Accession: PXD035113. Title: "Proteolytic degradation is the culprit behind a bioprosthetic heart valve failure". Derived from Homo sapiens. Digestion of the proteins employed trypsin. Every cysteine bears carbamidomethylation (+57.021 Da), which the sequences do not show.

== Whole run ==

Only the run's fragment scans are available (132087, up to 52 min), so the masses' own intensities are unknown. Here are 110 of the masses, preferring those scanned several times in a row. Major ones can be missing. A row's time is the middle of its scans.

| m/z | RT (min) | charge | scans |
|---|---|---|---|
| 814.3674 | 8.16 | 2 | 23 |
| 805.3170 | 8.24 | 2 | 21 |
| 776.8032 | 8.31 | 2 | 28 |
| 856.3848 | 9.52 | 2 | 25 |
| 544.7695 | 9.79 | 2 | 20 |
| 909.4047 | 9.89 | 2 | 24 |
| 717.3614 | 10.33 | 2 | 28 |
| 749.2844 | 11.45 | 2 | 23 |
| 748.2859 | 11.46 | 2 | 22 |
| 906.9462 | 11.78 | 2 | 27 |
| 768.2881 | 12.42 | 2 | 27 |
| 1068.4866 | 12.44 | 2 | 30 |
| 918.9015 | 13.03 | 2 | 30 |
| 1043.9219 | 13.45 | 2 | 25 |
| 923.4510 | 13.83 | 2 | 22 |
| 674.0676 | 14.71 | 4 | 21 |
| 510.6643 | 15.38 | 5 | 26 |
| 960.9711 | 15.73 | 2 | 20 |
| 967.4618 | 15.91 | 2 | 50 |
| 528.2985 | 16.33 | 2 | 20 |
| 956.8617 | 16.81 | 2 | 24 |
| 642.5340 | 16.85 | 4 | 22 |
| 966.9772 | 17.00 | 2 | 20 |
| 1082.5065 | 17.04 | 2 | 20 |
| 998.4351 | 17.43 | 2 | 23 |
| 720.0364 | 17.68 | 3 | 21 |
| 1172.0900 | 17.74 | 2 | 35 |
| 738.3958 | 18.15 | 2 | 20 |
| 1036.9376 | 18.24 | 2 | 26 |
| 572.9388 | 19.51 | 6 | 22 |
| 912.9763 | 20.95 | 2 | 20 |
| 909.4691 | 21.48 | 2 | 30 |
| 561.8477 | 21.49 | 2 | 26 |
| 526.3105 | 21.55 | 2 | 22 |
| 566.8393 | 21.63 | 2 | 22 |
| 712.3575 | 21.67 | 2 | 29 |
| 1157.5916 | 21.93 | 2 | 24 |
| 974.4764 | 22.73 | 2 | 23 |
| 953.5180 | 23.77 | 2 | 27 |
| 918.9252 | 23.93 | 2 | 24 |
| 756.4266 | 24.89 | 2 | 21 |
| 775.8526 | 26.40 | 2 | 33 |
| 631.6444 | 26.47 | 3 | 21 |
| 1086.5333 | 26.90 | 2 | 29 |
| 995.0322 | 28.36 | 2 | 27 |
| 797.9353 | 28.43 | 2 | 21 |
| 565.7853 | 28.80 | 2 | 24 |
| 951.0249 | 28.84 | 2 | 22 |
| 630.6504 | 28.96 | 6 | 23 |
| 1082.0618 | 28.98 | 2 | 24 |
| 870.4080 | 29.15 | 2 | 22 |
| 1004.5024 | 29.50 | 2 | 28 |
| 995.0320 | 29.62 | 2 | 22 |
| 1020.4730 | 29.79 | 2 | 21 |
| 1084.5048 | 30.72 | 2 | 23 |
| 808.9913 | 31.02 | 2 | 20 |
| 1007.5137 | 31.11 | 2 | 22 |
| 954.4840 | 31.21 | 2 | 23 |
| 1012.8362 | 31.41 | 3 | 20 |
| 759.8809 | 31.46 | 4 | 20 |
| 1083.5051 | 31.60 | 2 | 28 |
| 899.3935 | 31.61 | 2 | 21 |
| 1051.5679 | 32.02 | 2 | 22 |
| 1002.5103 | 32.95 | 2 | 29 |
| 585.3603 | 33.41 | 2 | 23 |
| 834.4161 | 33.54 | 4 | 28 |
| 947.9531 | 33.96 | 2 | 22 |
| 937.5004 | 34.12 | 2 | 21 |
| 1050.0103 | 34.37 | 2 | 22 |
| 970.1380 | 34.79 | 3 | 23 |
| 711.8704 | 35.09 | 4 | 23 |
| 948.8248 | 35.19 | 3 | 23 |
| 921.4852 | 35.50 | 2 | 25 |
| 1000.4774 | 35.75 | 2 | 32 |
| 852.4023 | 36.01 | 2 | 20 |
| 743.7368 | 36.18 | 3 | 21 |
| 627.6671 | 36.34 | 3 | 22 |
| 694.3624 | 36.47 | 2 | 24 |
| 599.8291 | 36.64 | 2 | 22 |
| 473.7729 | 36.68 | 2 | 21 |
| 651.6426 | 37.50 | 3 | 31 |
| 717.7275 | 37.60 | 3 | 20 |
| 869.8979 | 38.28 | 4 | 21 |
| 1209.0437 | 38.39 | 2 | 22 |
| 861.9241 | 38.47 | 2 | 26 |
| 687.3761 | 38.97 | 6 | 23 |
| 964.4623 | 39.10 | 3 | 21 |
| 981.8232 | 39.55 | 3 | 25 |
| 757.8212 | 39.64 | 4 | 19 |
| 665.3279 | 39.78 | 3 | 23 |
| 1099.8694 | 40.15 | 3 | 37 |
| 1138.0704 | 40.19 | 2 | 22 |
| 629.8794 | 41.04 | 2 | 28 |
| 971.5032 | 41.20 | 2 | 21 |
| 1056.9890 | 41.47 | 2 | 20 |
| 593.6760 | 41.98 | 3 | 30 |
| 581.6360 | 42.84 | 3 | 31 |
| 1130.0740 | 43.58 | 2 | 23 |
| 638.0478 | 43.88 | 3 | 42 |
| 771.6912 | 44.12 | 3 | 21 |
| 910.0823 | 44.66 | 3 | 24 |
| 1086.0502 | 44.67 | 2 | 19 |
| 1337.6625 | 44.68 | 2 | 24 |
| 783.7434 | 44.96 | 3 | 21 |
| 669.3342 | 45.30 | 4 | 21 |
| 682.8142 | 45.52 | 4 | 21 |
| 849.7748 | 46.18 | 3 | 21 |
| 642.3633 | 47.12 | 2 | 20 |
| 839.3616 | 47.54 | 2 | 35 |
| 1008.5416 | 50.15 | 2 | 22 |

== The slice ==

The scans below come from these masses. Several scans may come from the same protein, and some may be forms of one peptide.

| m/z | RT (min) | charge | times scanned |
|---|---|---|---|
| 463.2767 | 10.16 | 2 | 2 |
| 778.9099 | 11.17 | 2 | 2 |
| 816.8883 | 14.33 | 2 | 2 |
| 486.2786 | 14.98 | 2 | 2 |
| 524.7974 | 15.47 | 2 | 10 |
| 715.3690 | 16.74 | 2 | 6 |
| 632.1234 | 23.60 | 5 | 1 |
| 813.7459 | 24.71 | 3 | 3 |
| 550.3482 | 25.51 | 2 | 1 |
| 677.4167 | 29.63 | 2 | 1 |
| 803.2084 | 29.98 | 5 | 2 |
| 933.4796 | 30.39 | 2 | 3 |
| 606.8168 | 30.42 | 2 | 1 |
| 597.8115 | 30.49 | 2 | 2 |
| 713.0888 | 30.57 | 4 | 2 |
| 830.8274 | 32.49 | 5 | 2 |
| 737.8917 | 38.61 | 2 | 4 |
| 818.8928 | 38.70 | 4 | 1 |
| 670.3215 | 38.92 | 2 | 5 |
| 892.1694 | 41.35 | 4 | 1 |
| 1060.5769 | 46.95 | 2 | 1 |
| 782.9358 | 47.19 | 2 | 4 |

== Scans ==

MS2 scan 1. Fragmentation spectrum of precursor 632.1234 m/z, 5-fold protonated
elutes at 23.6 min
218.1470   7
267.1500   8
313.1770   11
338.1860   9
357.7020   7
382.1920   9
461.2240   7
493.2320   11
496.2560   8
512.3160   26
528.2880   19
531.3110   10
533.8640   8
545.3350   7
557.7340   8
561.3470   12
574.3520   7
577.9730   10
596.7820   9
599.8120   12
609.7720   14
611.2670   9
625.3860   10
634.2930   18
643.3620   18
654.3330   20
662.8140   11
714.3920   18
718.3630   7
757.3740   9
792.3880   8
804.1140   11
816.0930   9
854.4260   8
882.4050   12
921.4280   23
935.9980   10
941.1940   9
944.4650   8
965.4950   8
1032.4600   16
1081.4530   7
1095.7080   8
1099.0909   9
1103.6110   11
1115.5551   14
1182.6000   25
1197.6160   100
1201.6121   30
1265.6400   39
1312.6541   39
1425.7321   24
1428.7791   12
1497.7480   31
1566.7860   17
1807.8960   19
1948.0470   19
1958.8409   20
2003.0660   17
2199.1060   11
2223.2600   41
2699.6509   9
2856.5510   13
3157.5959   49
Ranked matches:
1. IREIMAMN[+0.9840]GNRPIPHIDPSRPMTPQQR 0.70
2. IREIMAMNGN[+0.9840]RPIPHIDPSRPMTPQQR 0.05
Same sequence; the site is what is uncertain.
Peak identities (top candidate): 1197.6160 y10, 1312.6541 y11, 1497.7480 b13, 512.3160 b4, 1425.7321 y12, 528.2880 y4, 643.3620 b5, 714.3920 b6, 313.1770 b5-H2O^2, 577.9730 b15^3, 1099.0909 y19^2, 357.7020 b6^2

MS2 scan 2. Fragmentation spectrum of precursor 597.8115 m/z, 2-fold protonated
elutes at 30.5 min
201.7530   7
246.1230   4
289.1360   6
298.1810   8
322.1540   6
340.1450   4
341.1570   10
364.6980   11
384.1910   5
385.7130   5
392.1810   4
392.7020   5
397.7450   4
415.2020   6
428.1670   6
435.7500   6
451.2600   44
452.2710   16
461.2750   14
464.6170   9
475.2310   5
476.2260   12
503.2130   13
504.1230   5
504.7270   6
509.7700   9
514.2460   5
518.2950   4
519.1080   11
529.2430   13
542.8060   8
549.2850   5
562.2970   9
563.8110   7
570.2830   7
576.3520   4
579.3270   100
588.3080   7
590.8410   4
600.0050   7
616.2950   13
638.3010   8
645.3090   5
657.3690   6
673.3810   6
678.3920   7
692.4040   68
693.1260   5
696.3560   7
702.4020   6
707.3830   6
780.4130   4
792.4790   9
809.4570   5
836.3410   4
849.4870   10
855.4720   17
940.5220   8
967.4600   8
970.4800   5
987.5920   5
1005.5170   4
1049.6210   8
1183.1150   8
Ranked matches:
1. [-18.0106]-EIDYIQYLR 0.75
Peak identities: 579.3270 y4, 692.4040 y5, 451.2600 y3, 855.4720 y6, 503.2130 b4, 616.2950 b5, 562.2970 y4-NH3, 970.4800 y7, 518.2950 int(IQYL), 392.1810 int(IDY), 340.1450 b3

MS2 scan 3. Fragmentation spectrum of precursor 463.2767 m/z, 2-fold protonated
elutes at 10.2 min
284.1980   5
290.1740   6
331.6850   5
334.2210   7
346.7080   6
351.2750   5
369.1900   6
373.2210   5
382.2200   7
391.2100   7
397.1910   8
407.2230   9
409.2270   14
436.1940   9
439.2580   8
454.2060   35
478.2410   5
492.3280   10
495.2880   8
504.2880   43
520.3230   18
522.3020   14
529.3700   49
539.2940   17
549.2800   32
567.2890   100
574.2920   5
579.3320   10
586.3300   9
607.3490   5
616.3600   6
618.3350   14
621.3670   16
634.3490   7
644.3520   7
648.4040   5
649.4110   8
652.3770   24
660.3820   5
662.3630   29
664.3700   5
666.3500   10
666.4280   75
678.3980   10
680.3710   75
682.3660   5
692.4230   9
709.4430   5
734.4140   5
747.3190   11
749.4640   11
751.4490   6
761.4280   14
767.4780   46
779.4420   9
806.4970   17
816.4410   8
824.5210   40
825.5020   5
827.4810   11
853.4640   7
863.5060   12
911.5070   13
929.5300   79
Ranked matches:
1. TGTHGLLVK 0.99
Peak identities: 567.2890 b6, 666.4280 y6, 680.3710 b7, 529.3700 y5, 767.4780 y7, 454.2060 b5, 549.2800 b6-H2O, 662.3630 b7-H2O, 652.3770 a7, 539.2940 a6, 806.4970 y8-H2O, 761.4280 b8-H2O, 749.4640 y7-H2O, 779.4420 b8, 436.1940 b5-H2O, 649.4110 y6-NH3, 751.4490 a8, 331.6850 b7-H2O^2, 284.1980 int(GLL)

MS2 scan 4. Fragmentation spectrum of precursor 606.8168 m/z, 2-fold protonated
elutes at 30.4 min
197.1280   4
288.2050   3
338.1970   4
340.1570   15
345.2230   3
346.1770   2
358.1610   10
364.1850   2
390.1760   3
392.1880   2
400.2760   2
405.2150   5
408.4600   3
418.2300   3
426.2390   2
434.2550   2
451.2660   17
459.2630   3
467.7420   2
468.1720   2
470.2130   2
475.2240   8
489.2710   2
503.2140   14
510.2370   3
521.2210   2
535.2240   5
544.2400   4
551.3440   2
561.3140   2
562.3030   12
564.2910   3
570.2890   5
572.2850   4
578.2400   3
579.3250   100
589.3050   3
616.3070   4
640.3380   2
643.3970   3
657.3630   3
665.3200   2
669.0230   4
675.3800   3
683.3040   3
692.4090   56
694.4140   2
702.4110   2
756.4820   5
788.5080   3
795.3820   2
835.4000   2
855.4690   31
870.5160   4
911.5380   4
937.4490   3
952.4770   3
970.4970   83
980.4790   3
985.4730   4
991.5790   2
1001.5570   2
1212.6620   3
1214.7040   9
Ranked matches:
1. EIDYIQYLR 0.99
Peak identities: 579.3250 y4, 970.4970 y7, 692.4090 y5, 855.4690 y6, 451.2660 y3, 503.2140 b4-H2O, 562.3030 y4-NH3, 358.1610 b3, 405.2150 int(YIQ), 338.1970 y5-NH3^2, 288.2050 y2, 675.3800 y5-NH3, 561.3140 y4-H2O, 521.2210 b4

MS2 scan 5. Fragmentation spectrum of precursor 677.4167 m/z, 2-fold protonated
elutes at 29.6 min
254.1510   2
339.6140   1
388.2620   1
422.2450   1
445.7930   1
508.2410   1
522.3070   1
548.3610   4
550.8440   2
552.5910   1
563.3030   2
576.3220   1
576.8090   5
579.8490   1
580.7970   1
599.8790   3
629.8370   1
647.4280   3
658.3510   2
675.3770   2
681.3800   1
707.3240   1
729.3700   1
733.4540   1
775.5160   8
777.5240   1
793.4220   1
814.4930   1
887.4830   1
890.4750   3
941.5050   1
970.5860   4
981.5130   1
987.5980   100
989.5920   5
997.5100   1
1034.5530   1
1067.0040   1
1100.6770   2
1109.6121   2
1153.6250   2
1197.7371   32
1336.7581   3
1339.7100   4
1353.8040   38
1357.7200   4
Ranked matches:
1. GVPIPN[+0.9840]KVIFIR 0.98
Peak identities: 987.5980 y8, 1197.7371 y10, 775.5160 y6, 548.3610 y4, 970.5860 y8-NH3, 647.4280 y5, 1100.6770 y9, 550.8440 y9^2, 254.1510 b3, 388.2620 y6^2

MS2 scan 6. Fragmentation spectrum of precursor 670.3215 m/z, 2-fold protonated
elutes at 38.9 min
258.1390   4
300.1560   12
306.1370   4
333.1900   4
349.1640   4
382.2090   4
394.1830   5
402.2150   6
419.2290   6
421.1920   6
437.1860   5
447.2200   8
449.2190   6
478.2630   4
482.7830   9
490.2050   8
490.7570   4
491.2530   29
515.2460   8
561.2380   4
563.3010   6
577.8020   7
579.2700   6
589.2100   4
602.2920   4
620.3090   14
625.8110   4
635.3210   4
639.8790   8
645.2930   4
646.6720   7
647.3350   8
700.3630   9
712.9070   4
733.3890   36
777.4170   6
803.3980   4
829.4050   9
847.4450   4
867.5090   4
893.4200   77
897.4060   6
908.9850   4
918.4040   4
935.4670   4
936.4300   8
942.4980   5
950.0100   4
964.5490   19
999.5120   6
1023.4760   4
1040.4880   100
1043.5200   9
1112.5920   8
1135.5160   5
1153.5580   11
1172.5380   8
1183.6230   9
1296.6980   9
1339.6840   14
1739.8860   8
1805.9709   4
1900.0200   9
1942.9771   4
Ranked matches:
1. N[+0.9840]ALFCLESAWK 0.98
Peak identities: 1040.4880 y8, 893.4200 y7, 733.3890 y6, 491.2530 y4, 620.3090 y5, 300.1560 b3, 1153.5580 y9, 447.2200 b4, 936.4300 b8, 421.1920 int(LFC), 419.2290 a4, 918.4040 b8-H2O, 1023.4760 y8-NH3, 333.1900 y2, 602.2920 y5-H2O

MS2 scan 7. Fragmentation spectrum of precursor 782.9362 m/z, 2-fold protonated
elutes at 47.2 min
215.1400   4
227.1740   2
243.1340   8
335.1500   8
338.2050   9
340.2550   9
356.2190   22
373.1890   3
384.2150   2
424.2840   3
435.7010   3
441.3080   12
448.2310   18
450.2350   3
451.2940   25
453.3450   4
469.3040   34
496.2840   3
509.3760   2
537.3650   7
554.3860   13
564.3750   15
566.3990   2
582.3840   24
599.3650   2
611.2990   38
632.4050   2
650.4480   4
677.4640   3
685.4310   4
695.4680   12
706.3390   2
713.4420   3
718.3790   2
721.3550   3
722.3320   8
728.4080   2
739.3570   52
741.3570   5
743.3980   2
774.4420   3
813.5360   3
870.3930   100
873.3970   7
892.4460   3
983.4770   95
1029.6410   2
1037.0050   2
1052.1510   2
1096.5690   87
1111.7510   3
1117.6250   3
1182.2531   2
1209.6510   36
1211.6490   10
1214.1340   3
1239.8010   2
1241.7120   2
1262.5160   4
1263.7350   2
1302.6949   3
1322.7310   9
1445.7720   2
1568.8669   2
Ranked matches:
1. ELLLLLMQYLCR 0.99
Peak identities: 870.3930 y6, 983.4770 y7, 1096.5690 y8, 739.3570 y5, 611.2990 y4, 1209.6510 y9, 469.3040 b4, 451.2940 b4-H2O, 582.3840 b5, 356.2190 b3, 448.2310 y3, 564.3750 b5-H2O, 441.3080 a4, 695.4680 b6, 338.2050 b3-H2O, 1322.7310 y10, 243.1340 b2, 335.1500 y2, 722.3320 y5-NH3, 215.1400 a2, 453.3450 int(LLLL), 677.4640 b6-H2O, 435.7010 y6^2, 1117.6250 b9, 373.1890 int(LMQ), 227.1740 int(LL)

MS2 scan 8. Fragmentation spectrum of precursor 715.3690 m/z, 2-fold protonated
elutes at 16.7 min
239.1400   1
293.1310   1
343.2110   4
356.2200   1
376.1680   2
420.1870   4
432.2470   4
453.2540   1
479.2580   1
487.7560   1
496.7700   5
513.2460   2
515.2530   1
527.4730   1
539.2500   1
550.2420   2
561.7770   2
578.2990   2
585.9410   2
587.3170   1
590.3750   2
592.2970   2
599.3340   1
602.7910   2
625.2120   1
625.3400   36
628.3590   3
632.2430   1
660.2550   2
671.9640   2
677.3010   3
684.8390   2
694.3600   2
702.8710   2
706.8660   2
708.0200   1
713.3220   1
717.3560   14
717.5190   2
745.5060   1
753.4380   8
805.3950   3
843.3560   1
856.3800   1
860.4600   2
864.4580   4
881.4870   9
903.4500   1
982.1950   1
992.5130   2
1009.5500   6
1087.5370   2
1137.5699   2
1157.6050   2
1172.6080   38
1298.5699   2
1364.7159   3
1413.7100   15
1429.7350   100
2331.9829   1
Ranked matches:
1. AWYQQKPGQAPR 0.99
Peak identities: 1429.7350 precursor, 1172.6080 y10, 625.3400 y6, 881.4870 y8, 753.4380 y7, 1009.5500 y9, 496.7700 y9-NH3^2, 343.2110 y3, 420.1870 int(YQQ), 864.4580 y8-NH3, 677.3010 b5, 805.3950 b6, 578.2990 y10-NH3^2, 1087.5370 b9, 706.8660 precursor-NH3^2, 992.5130 y9-NH3, 453.2540 y4-H2O

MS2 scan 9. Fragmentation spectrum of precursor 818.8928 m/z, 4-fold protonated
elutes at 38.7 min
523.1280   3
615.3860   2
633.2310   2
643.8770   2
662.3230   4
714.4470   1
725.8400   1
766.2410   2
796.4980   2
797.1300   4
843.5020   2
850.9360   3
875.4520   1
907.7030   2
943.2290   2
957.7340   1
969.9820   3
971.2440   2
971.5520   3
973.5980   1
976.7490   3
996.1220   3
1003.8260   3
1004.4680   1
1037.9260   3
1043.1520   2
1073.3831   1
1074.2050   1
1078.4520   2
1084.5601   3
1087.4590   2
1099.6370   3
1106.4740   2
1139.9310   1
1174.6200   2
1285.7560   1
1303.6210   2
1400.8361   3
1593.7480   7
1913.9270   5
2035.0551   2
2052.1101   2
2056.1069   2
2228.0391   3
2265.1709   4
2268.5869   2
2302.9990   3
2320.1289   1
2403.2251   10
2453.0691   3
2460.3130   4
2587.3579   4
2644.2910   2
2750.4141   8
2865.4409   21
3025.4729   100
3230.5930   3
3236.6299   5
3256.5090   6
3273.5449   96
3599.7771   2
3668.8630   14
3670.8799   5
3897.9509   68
Ranked matches:
1. SCCDYALHVDITHWNDSVKQEVQNLIK 0.99
Peak identities: 3025.4729 y25, 2865.4409 y24, 2403.2251 y20, 2750.4141 y23, 2587.3579 y22, 797.1300 y26^4, 1099.6370 y9, 523.1280 b4, 971.5520 y8, 850.9360 y14^2, 1037.9260 b17^2, 1078.4520 b18-H2O^2, 2052.1101 y17, 843.5020 y7, 1087.4590 b18^2, 615.3860 y5, 2035.0551 y17-NH3, 714.4470 y6, 1285.7560 y11

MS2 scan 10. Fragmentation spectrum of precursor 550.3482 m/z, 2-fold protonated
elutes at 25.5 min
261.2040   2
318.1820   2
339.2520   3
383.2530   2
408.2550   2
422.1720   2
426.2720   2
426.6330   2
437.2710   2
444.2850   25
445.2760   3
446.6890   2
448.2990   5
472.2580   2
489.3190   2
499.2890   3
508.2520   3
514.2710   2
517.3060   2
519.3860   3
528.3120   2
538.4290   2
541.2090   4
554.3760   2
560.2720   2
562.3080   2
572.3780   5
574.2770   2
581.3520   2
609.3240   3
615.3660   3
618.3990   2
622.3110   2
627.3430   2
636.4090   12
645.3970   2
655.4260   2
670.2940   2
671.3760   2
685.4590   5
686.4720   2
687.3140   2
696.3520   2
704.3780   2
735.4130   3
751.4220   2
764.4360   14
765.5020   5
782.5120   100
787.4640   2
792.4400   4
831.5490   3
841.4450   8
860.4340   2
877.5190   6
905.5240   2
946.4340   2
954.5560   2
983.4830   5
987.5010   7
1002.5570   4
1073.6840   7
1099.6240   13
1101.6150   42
Ranked matches:
1. GFIPLKPTVK 0.99
Peak identities: 782.5120 y7, 444.2850 y4, 636.4090 int(PLKPTV), 572.3780 y5, 685.4590 y6, 448.2990 y8^2, 765.5020 y7-NH3, 426.2720 y4-H2O, 554.3760 y5-H2O, 318.1820 b3, 383.2530 y7-NH3^2, 528.3120 b5

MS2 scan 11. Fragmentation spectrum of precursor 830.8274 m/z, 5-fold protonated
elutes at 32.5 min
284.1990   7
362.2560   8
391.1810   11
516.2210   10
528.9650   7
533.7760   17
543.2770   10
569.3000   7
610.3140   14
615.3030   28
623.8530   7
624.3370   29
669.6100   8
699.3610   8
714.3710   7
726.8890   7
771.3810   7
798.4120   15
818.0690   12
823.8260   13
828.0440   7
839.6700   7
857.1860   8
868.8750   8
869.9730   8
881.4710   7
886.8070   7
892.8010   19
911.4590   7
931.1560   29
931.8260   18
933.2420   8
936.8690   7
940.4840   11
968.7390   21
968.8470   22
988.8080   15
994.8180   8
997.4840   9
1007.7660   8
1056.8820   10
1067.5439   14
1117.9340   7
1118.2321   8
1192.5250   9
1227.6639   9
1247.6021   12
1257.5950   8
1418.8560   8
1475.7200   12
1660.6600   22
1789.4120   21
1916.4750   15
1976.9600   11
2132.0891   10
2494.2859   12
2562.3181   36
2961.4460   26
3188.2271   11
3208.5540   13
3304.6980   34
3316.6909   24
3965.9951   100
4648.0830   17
Ranked matches:
1. ALVYQHSPSTYIDLAVDEHGLWAIHSGPGTHSHLVLTK 0.60
Peak identities: 3965.9951 y36, 2562.3181 y24, 615.3030 b11-H2O^2, 2961.4460 b27, 533.7760 b10-H2O^2, 1475.7200 b13, 1247.6021 b11, 516.2210 int(YQHS), 284.1990 b3, 623.8530 y12^2, 726.8890 y14-H2O^2

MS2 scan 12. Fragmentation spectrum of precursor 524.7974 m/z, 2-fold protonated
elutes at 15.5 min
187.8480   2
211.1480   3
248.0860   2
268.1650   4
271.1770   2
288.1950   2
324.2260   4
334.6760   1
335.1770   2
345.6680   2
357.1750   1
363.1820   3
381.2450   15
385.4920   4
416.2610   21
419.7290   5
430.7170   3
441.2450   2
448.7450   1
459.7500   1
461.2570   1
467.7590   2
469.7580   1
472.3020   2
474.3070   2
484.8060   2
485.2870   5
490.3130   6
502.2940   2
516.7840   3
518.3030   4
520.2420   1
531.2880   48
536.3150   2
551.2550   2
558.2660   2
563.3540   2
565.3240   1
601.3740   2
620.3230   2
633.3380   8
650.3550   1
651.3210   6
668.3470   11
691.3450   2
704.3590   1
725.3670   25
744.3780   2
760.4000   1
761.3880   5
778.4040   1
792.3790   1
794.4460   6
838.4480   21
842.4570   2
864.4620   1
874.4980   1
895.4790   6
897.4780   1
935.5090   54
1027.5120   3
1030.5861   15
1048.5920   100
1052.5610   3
Ranked matches: none found

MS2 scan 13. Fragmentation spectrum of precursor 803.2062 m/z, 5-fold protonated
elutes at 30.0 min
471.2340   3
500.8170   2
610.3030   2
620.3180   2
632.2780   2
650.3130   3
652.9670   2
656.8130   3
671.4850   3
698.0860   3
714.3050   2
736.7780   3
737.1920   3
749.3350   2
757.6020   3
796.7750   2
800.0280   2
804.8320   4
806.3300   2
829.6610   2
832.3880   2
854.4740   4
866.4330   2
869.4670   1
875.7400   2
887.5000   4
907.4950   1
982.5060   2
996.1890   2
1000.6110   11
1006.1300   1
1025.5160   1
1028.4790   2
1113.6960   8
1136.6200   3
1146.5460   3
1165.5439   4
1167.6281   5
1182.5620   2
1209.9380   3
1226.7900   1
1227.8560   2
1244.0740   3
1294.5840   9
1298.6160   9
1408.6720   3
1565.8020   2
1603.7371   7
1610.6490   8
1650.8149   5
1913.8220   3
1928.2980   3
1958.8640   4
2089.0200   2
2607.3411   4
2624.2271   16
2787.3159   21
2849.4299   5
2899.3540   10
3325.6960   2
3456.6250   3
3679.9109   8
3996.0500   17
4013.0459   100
Ranked matches: no peptide assigned

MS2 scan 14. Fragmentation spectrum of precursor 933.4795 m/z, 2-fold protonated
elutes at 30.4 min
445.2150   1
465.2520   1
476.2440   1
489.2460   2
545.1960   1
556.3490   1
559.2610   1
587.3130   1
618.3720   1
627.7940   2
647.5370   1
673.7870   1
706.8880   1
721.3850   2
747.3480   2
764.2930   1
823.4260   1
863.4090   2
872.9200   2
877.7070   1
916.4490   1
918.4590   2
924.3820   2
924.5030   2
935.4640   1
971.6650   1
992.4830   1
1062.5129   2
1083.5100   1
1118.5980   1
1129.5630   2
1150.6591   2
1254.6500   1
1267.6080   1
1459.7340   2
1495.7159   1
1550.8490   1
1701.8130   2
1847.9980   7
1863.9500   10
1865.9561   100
Ranked matches:
1. GFLFFHNQATSNEIIK 0.90
Peak identities: 1865.9561 precursor, 747.3480 b13^2, 1062.5129 b9, 1254.6500 y11, 465.2520 b4

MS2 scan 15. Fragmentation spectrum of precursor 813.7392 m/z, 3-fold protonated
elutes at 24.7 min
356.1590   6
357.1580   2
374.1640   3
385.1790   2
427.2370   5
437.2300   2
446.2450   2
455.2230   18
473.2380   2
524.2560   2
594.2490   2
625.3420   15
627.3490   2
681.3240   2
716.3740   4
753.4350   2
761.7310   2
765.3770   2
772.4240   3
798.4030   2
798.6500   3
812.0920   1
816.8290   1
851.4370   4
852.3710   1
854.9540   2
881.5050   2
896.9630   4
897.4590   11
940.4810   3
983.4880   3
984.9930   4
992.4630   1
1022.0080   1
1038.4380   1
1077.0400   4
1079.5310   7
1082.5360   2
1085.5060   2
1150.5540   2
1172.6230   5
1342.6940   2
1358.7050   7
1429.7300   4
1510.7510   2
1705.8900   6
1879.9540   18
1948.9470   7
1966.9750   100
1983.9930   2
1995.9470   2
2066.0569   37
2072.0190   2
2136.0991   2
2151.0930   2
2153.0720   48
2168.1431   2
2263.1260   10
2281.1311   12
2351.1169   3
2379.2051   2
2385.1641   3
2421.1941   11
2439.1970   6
Relative to scan 8, the neutral mass is about 1009.47 Da heavier. The peaks in common include scan 8's y6, y7, y8 and y10.
Ranked matches:
1. ASQSVSSSYLAWYQQKPGQAPR 0.99
Peak identities: 1966.9750 y17, 2153.0720 y19, 2066.0569 y18, 1879.9540 y16, 455.2230 b5-H2O, 625.3420 y6, 2281.1311 y20, 2263.1260 y20-H2O, 1358.7050 y11, 1948.9470 y17-H2O, 356.1590 b4-H2O, 1705.8900 y14, 1172.6230 y10, 1429.7300 y12, 1077.0400 y19^2, 984.9930 b18^2, 896.9630 y15^2, 2351.1169 y21-NH3, 374.1640 b4, 940.4810 y16^2, 473.2380 b5, 753.4350 y7, 881.5050 y8, 992.4630 b10-H2O

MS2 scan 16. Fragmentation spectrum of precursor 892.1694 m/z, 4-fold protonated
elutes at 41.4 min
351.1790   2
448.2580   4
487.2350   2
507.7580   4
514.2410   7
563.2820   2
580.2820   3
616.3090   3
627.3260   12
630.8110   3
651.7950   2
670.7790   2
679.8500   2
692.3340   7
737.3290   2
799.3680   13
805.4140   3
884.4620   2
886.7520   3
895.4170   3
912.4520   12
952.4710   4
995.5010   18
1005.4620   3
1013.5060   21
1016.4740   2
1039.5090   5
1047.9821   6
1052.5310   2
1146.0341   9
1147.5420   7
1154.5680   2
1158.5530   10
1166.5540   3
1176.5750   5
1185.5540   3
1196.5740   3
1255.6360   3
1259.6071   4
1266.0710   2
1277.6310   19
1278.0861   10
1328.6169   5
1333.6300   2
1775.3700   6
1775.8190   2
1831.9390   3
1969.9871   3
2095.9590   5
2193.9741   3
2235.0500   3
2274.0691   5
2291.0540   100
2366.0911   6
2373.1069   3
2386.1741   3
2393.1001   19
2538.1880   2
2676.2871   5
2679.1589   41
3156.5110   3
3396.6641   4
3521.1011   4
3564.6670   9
Ranked matches:
1. HNVYIN[-17.0265]GITYTP[+15.9949]VSSTNEKDMYSFLEDMGLK 0.40
Peak identities: 995.5010 b9, 627.3260 b5, 1158.5530 b10, 692.3340 y6, 514.2410 b4, 1047.9821 y18^2, 1039.5090 y9, 448.2580 y4, 952.4710 y8, 1259.6071 b11, 805.4140 y7, 1185.5540 y10-NH3, 2193.9741 y19, 563.2820 y5, 351.1790 b3, 1333.6300 y11

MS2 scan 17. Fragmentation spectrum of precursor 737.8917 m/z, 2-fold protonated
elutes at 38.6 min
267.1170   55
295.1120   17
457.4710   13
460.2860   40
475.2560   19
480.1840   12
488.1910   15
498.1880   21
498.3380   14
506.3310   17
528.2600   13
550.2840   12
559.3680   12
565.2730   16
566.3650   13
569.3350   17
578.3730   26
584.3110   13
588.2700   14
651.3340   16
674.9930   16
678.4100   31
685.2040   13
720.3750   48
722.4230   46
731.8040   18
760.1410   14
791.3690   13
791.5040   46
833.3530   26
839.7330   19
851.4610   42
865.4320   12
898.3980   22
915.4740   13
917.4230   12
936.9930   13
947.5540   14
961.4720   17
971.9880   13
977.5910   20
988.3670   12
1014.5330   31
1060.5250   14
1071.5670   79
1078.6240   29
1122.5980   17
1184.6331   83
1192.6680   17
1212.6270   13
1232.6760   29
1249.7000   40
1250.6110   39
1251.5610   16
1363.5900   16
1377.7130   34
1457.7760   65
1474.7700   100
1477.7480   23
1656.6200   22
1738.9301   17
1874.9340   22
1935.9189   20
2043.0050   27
Ranked matches:
1. N[-17.0265]QGNTWLTAFVLK 0.40
2. NQ[-17.0265]GNTWLTAFVLK 0.30
Same sequence; the site is what is uncertain.
Peak identities (top candidate): 1474.7700 precursor, 791.5040 y7, 1249.7000 y11, 678.4100 y6, 1232.6760 y11-NH3, 1078.6240 y9, 898.3980 b8, 498.1880 b5, 977.5910 y8, 506.3310 y4, 1192.6680 y10, 480.1840 b5-H2O

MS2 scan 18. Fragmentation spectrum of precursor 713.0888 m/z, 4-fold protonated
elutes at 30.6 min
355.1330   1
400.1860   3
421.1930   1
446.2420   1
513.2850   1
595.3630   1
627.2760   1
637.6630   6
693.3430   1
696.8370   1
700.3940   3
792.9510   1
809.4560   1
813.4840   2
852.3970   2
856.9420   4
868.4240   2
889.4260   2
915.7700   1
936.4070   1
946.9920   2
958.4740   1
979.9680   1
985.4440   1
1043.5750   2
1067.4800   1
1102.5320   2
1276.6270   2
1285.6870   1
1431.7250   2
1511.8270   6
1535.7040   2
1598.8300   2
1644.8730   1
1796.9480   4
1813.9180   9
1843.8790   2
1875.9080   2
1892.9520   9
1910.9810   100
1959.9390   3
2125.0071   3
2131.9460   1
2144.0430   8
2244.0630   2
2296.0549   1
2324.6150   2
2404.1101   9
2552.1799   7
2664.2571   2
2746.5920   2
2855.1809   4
Ranked matches:
1. NALFCLESAWKTAQEGDHGSHVYTK 0.60
Peak identities: 2404.1101 y21, 2664.2571 y23, 2244.0630 y20, 1843.8790 y16, 446.2420 b4
Looks chimeric with: DIPTNSPELEETLTHTITK (3+, m/z 713.70): 813.4840 y7, 1043.5750 y9, 1598.8300 y14, 1813.9180 y16, 1910.9810 y17

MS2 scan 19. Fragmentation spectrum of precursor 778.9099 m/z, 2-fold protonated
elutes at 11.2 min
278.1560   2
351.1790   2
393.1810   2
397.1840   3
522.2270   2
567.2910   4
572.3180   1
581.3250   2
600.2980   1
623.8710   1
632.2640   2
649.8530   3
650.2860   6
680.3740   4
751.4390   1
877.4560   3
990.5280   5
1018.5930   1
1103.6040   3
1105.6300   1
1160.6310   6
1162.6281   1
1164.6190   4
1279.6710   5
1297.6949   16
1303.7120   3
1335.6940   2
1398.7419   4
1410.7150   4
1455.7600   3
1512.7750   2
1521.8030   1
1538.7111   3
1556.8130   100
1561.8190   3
Against scan 3, this peptide measures about 631.27 Da heavier. The peaks in common include scan 3's b6 and b7. Moved by the same mass: that scan's b8 to 1410.7150 (b13 here), y5 to 1160.6310 (y10 here), y6 to 1297.6949 (y11 here), y7 to 1398.7419 (y12 here).
Ranked matches:
1. TGTHGLLVKQEDMK 0.99
Peak identities: 1556.8130 precursor, 1297.6949 y11, 1160.6310 y10, 650.2860 y5, 1279.6710 b12, 990.5280 y8, 1164.6190 b11, 1410.7150 b13, 1398.7419 y12, 680.3740 b7, 567.2910 b6, 1103.6040 y9, 397.1840 b4, 877.4560 y7, 1455.7600 y13, 632.2640 y5-H2O, 393.1810 y3, 278.1560 y2, 522.2270 y4, 572.3180 y10-NH3^2

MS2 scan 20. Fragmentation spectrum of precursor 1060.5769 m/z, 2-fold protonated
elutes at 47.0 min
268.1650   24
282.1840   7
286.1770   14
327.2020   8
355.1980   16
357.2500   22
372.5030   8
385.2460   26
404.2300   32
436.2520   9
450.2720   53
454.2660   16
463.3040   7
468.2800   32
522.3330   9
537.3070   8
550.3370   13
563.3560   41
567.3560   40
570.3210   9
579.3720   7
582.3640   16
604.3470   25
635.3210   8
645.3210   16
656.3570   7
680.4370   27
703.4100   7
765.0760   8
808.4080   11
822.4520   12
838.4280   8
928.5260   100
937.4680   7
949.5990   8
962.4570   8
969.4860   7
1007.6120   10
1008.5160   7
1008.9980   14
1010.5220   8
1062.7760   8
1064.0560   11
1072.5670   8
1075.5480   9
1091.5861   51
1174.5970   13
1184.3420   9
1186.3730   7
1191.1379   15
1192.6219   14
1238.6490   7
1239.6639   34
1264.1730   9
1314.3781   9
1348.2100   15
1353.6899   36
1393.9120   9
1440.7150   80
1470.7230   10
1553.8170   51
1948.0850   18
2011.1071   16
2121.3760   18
Ranked matches: unassigned

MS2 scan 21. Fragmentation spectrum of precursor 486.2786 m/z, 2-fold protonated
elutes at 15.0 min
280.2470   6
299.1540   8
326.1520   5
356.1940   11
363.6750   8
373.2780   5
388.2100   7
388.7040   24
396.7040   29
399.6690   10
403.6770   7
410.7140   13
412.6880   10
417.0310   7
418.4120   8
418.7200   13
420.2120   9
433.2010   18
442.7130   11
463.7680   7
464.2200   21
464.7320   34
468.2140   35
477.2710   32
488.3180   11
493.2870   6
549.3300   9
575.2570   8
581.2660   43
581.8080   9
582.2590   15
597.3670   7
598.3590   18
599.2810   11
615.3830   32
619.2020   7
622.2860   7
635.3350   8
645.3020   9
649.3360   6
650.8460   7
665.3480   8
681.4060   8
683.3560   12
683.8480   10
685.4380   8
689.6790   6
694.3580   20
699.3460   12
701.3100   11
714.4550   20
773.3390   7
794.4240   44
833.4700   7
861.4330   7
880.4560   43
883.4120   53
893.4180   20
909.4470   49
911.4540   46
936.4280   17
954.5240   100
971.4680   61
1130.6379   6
Ranked matches:
1. QEVQNLIK 0.90
Peak identities: 581.2660 b5-H2O, 468.2140 b4-NH3, 477.2710 precursor-H2O^2, 615.3830 y5, 694.3580 b6-H2O, 714.4550 y6, 598.3590 y5-NH3, 582.2590 b5-NH3, 356.1940 int(QNL), 599.2810 b5, 373.2780 y3

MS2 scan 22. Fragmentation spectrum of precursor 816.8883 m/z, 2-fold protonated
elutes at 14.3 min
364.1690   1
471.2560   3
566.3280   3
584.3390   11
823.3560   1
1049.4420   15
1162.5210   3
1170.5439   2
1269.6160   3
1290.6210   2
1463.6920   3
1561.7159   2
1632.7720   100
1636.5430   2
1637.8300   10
Ranked matches:
1. AVGDKLPECEAVCGK 0.90
Peak identities: 1632.7720 precursor, 1049.4420 y9, 584.3390 b6, 1162.5210 y10, 1269.6160 b12, 471.2560 b5, 566.3280 b6-H2O, 1290.6210 y11, 1170.5439 b11, 1561.7159 y14, 364.1690 y3, 823.3560 y7

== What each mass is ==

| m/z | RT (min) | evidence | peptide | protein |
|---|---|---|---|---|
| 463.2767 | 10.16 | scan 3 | TGTHGLLVK | A2M |
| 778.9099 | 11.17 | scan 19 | TGTHGLLVKQEDMK | A2M |
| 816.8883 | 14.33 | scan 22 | AVGDKLPECEAVCGK | HP (or a close relative) |
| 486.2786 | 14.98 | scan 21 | QEVQNLIK | DPYSL3 |
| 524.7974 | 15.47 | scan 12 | unlabelled | - |
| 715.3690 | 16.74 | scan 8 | AWYQQKPGQAPR | IGKV3-20 (or a close relative) |
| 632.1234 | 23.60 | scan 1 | IREIMAMN[+0.9840]GNRPIPHIDPSRPMTPQQR (uncertain) | AEBP1, if the peptide is right |
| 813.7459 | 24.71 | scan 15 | ASQSVSSSYLAWYQQKPGQAPR | IGKV3-20 |
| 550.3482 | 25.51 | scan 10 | GFIPLKPTVK | A2M (or a close relative) |
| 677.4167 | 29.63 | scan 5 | GVPIPN[+0.9840]KVIFIR | A2M |
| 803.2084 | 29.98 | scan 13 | unlabelled | - |
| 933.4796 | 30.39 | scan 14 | GFLFFHNQATSNEIIK | OLFML1 |
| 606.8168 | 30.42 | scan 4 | EIDYIQYLR | OLFML1 |
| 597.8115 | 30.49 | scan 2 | [-18.0106]-EIDYIQYLR (uncertain) | OLFML1, if the peptide is right |
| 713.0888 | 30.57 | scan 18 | NALFCLESAWKTAQEGDHGSHVYTK (uncertain) | A2M, if the peptide is right |
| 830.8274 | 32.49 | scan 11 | ALVYQHSPSTYIDLAVDEHGLWAIHSGPGTHSHLVLTK (uncertain) | OLFML1, if the peptide is right |
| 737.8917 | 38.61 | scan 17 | N[-17.0265]QGNTWLTAFVLK (only a guess) | A2M (or a close relative), if the peptide is right |
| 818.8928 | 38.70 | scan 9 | SCCDYALHVDITHWNDSVKQEVQNLIK | DPYSL3 |
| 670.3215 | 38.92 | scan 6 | N[+0.9840]ALFCLESAWK | A2M |
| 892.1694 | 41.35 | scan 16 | HNVYIN[-17.0265]GITYTP[+15.9949]VSSTNEKDMYSFLEDMGLK (only a guess) | A2M, if the peptide is right |
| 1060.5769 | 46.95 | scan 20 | unlabelled | - |
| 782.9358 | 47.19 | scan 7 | ELLLLLMQYLCR | AEBP1 |

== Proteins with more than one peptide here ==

- Scans 3, 5, 6, 10 and 19: 5 peptides of Alpha-2-macroglobulin (A2M, P01023). These scans cover residues 376-387, 508-521, 1123-1133 and 1388-1397 of its 1474 residues. 1 of the peptides could also come from a close relative. Scans 16, 17 and 18 may belong here too.
- Scans 4 and 14: 2 peptides of Olfactomedin-like protein 1 (OLFML1, Q6UWY5). These scans cover residues 98-106 and 223-238 of its 402 residues. Scans 2 and 11 may belong here too.
- Scans 8 and 15: 2 peptides of Immunoglobulin kappa variable 3-20 (IGKV3-20, P01619). These scans cover residues 45-66 of its 116 residues. 1 of the peptides could also come from a close relative.
- Scans 9 and 21: 2 peptides of Dihydropyrimidinase-related protein 3 (DPYSL3, Q14195). These scans cover residues 131-157 of its 570 residues.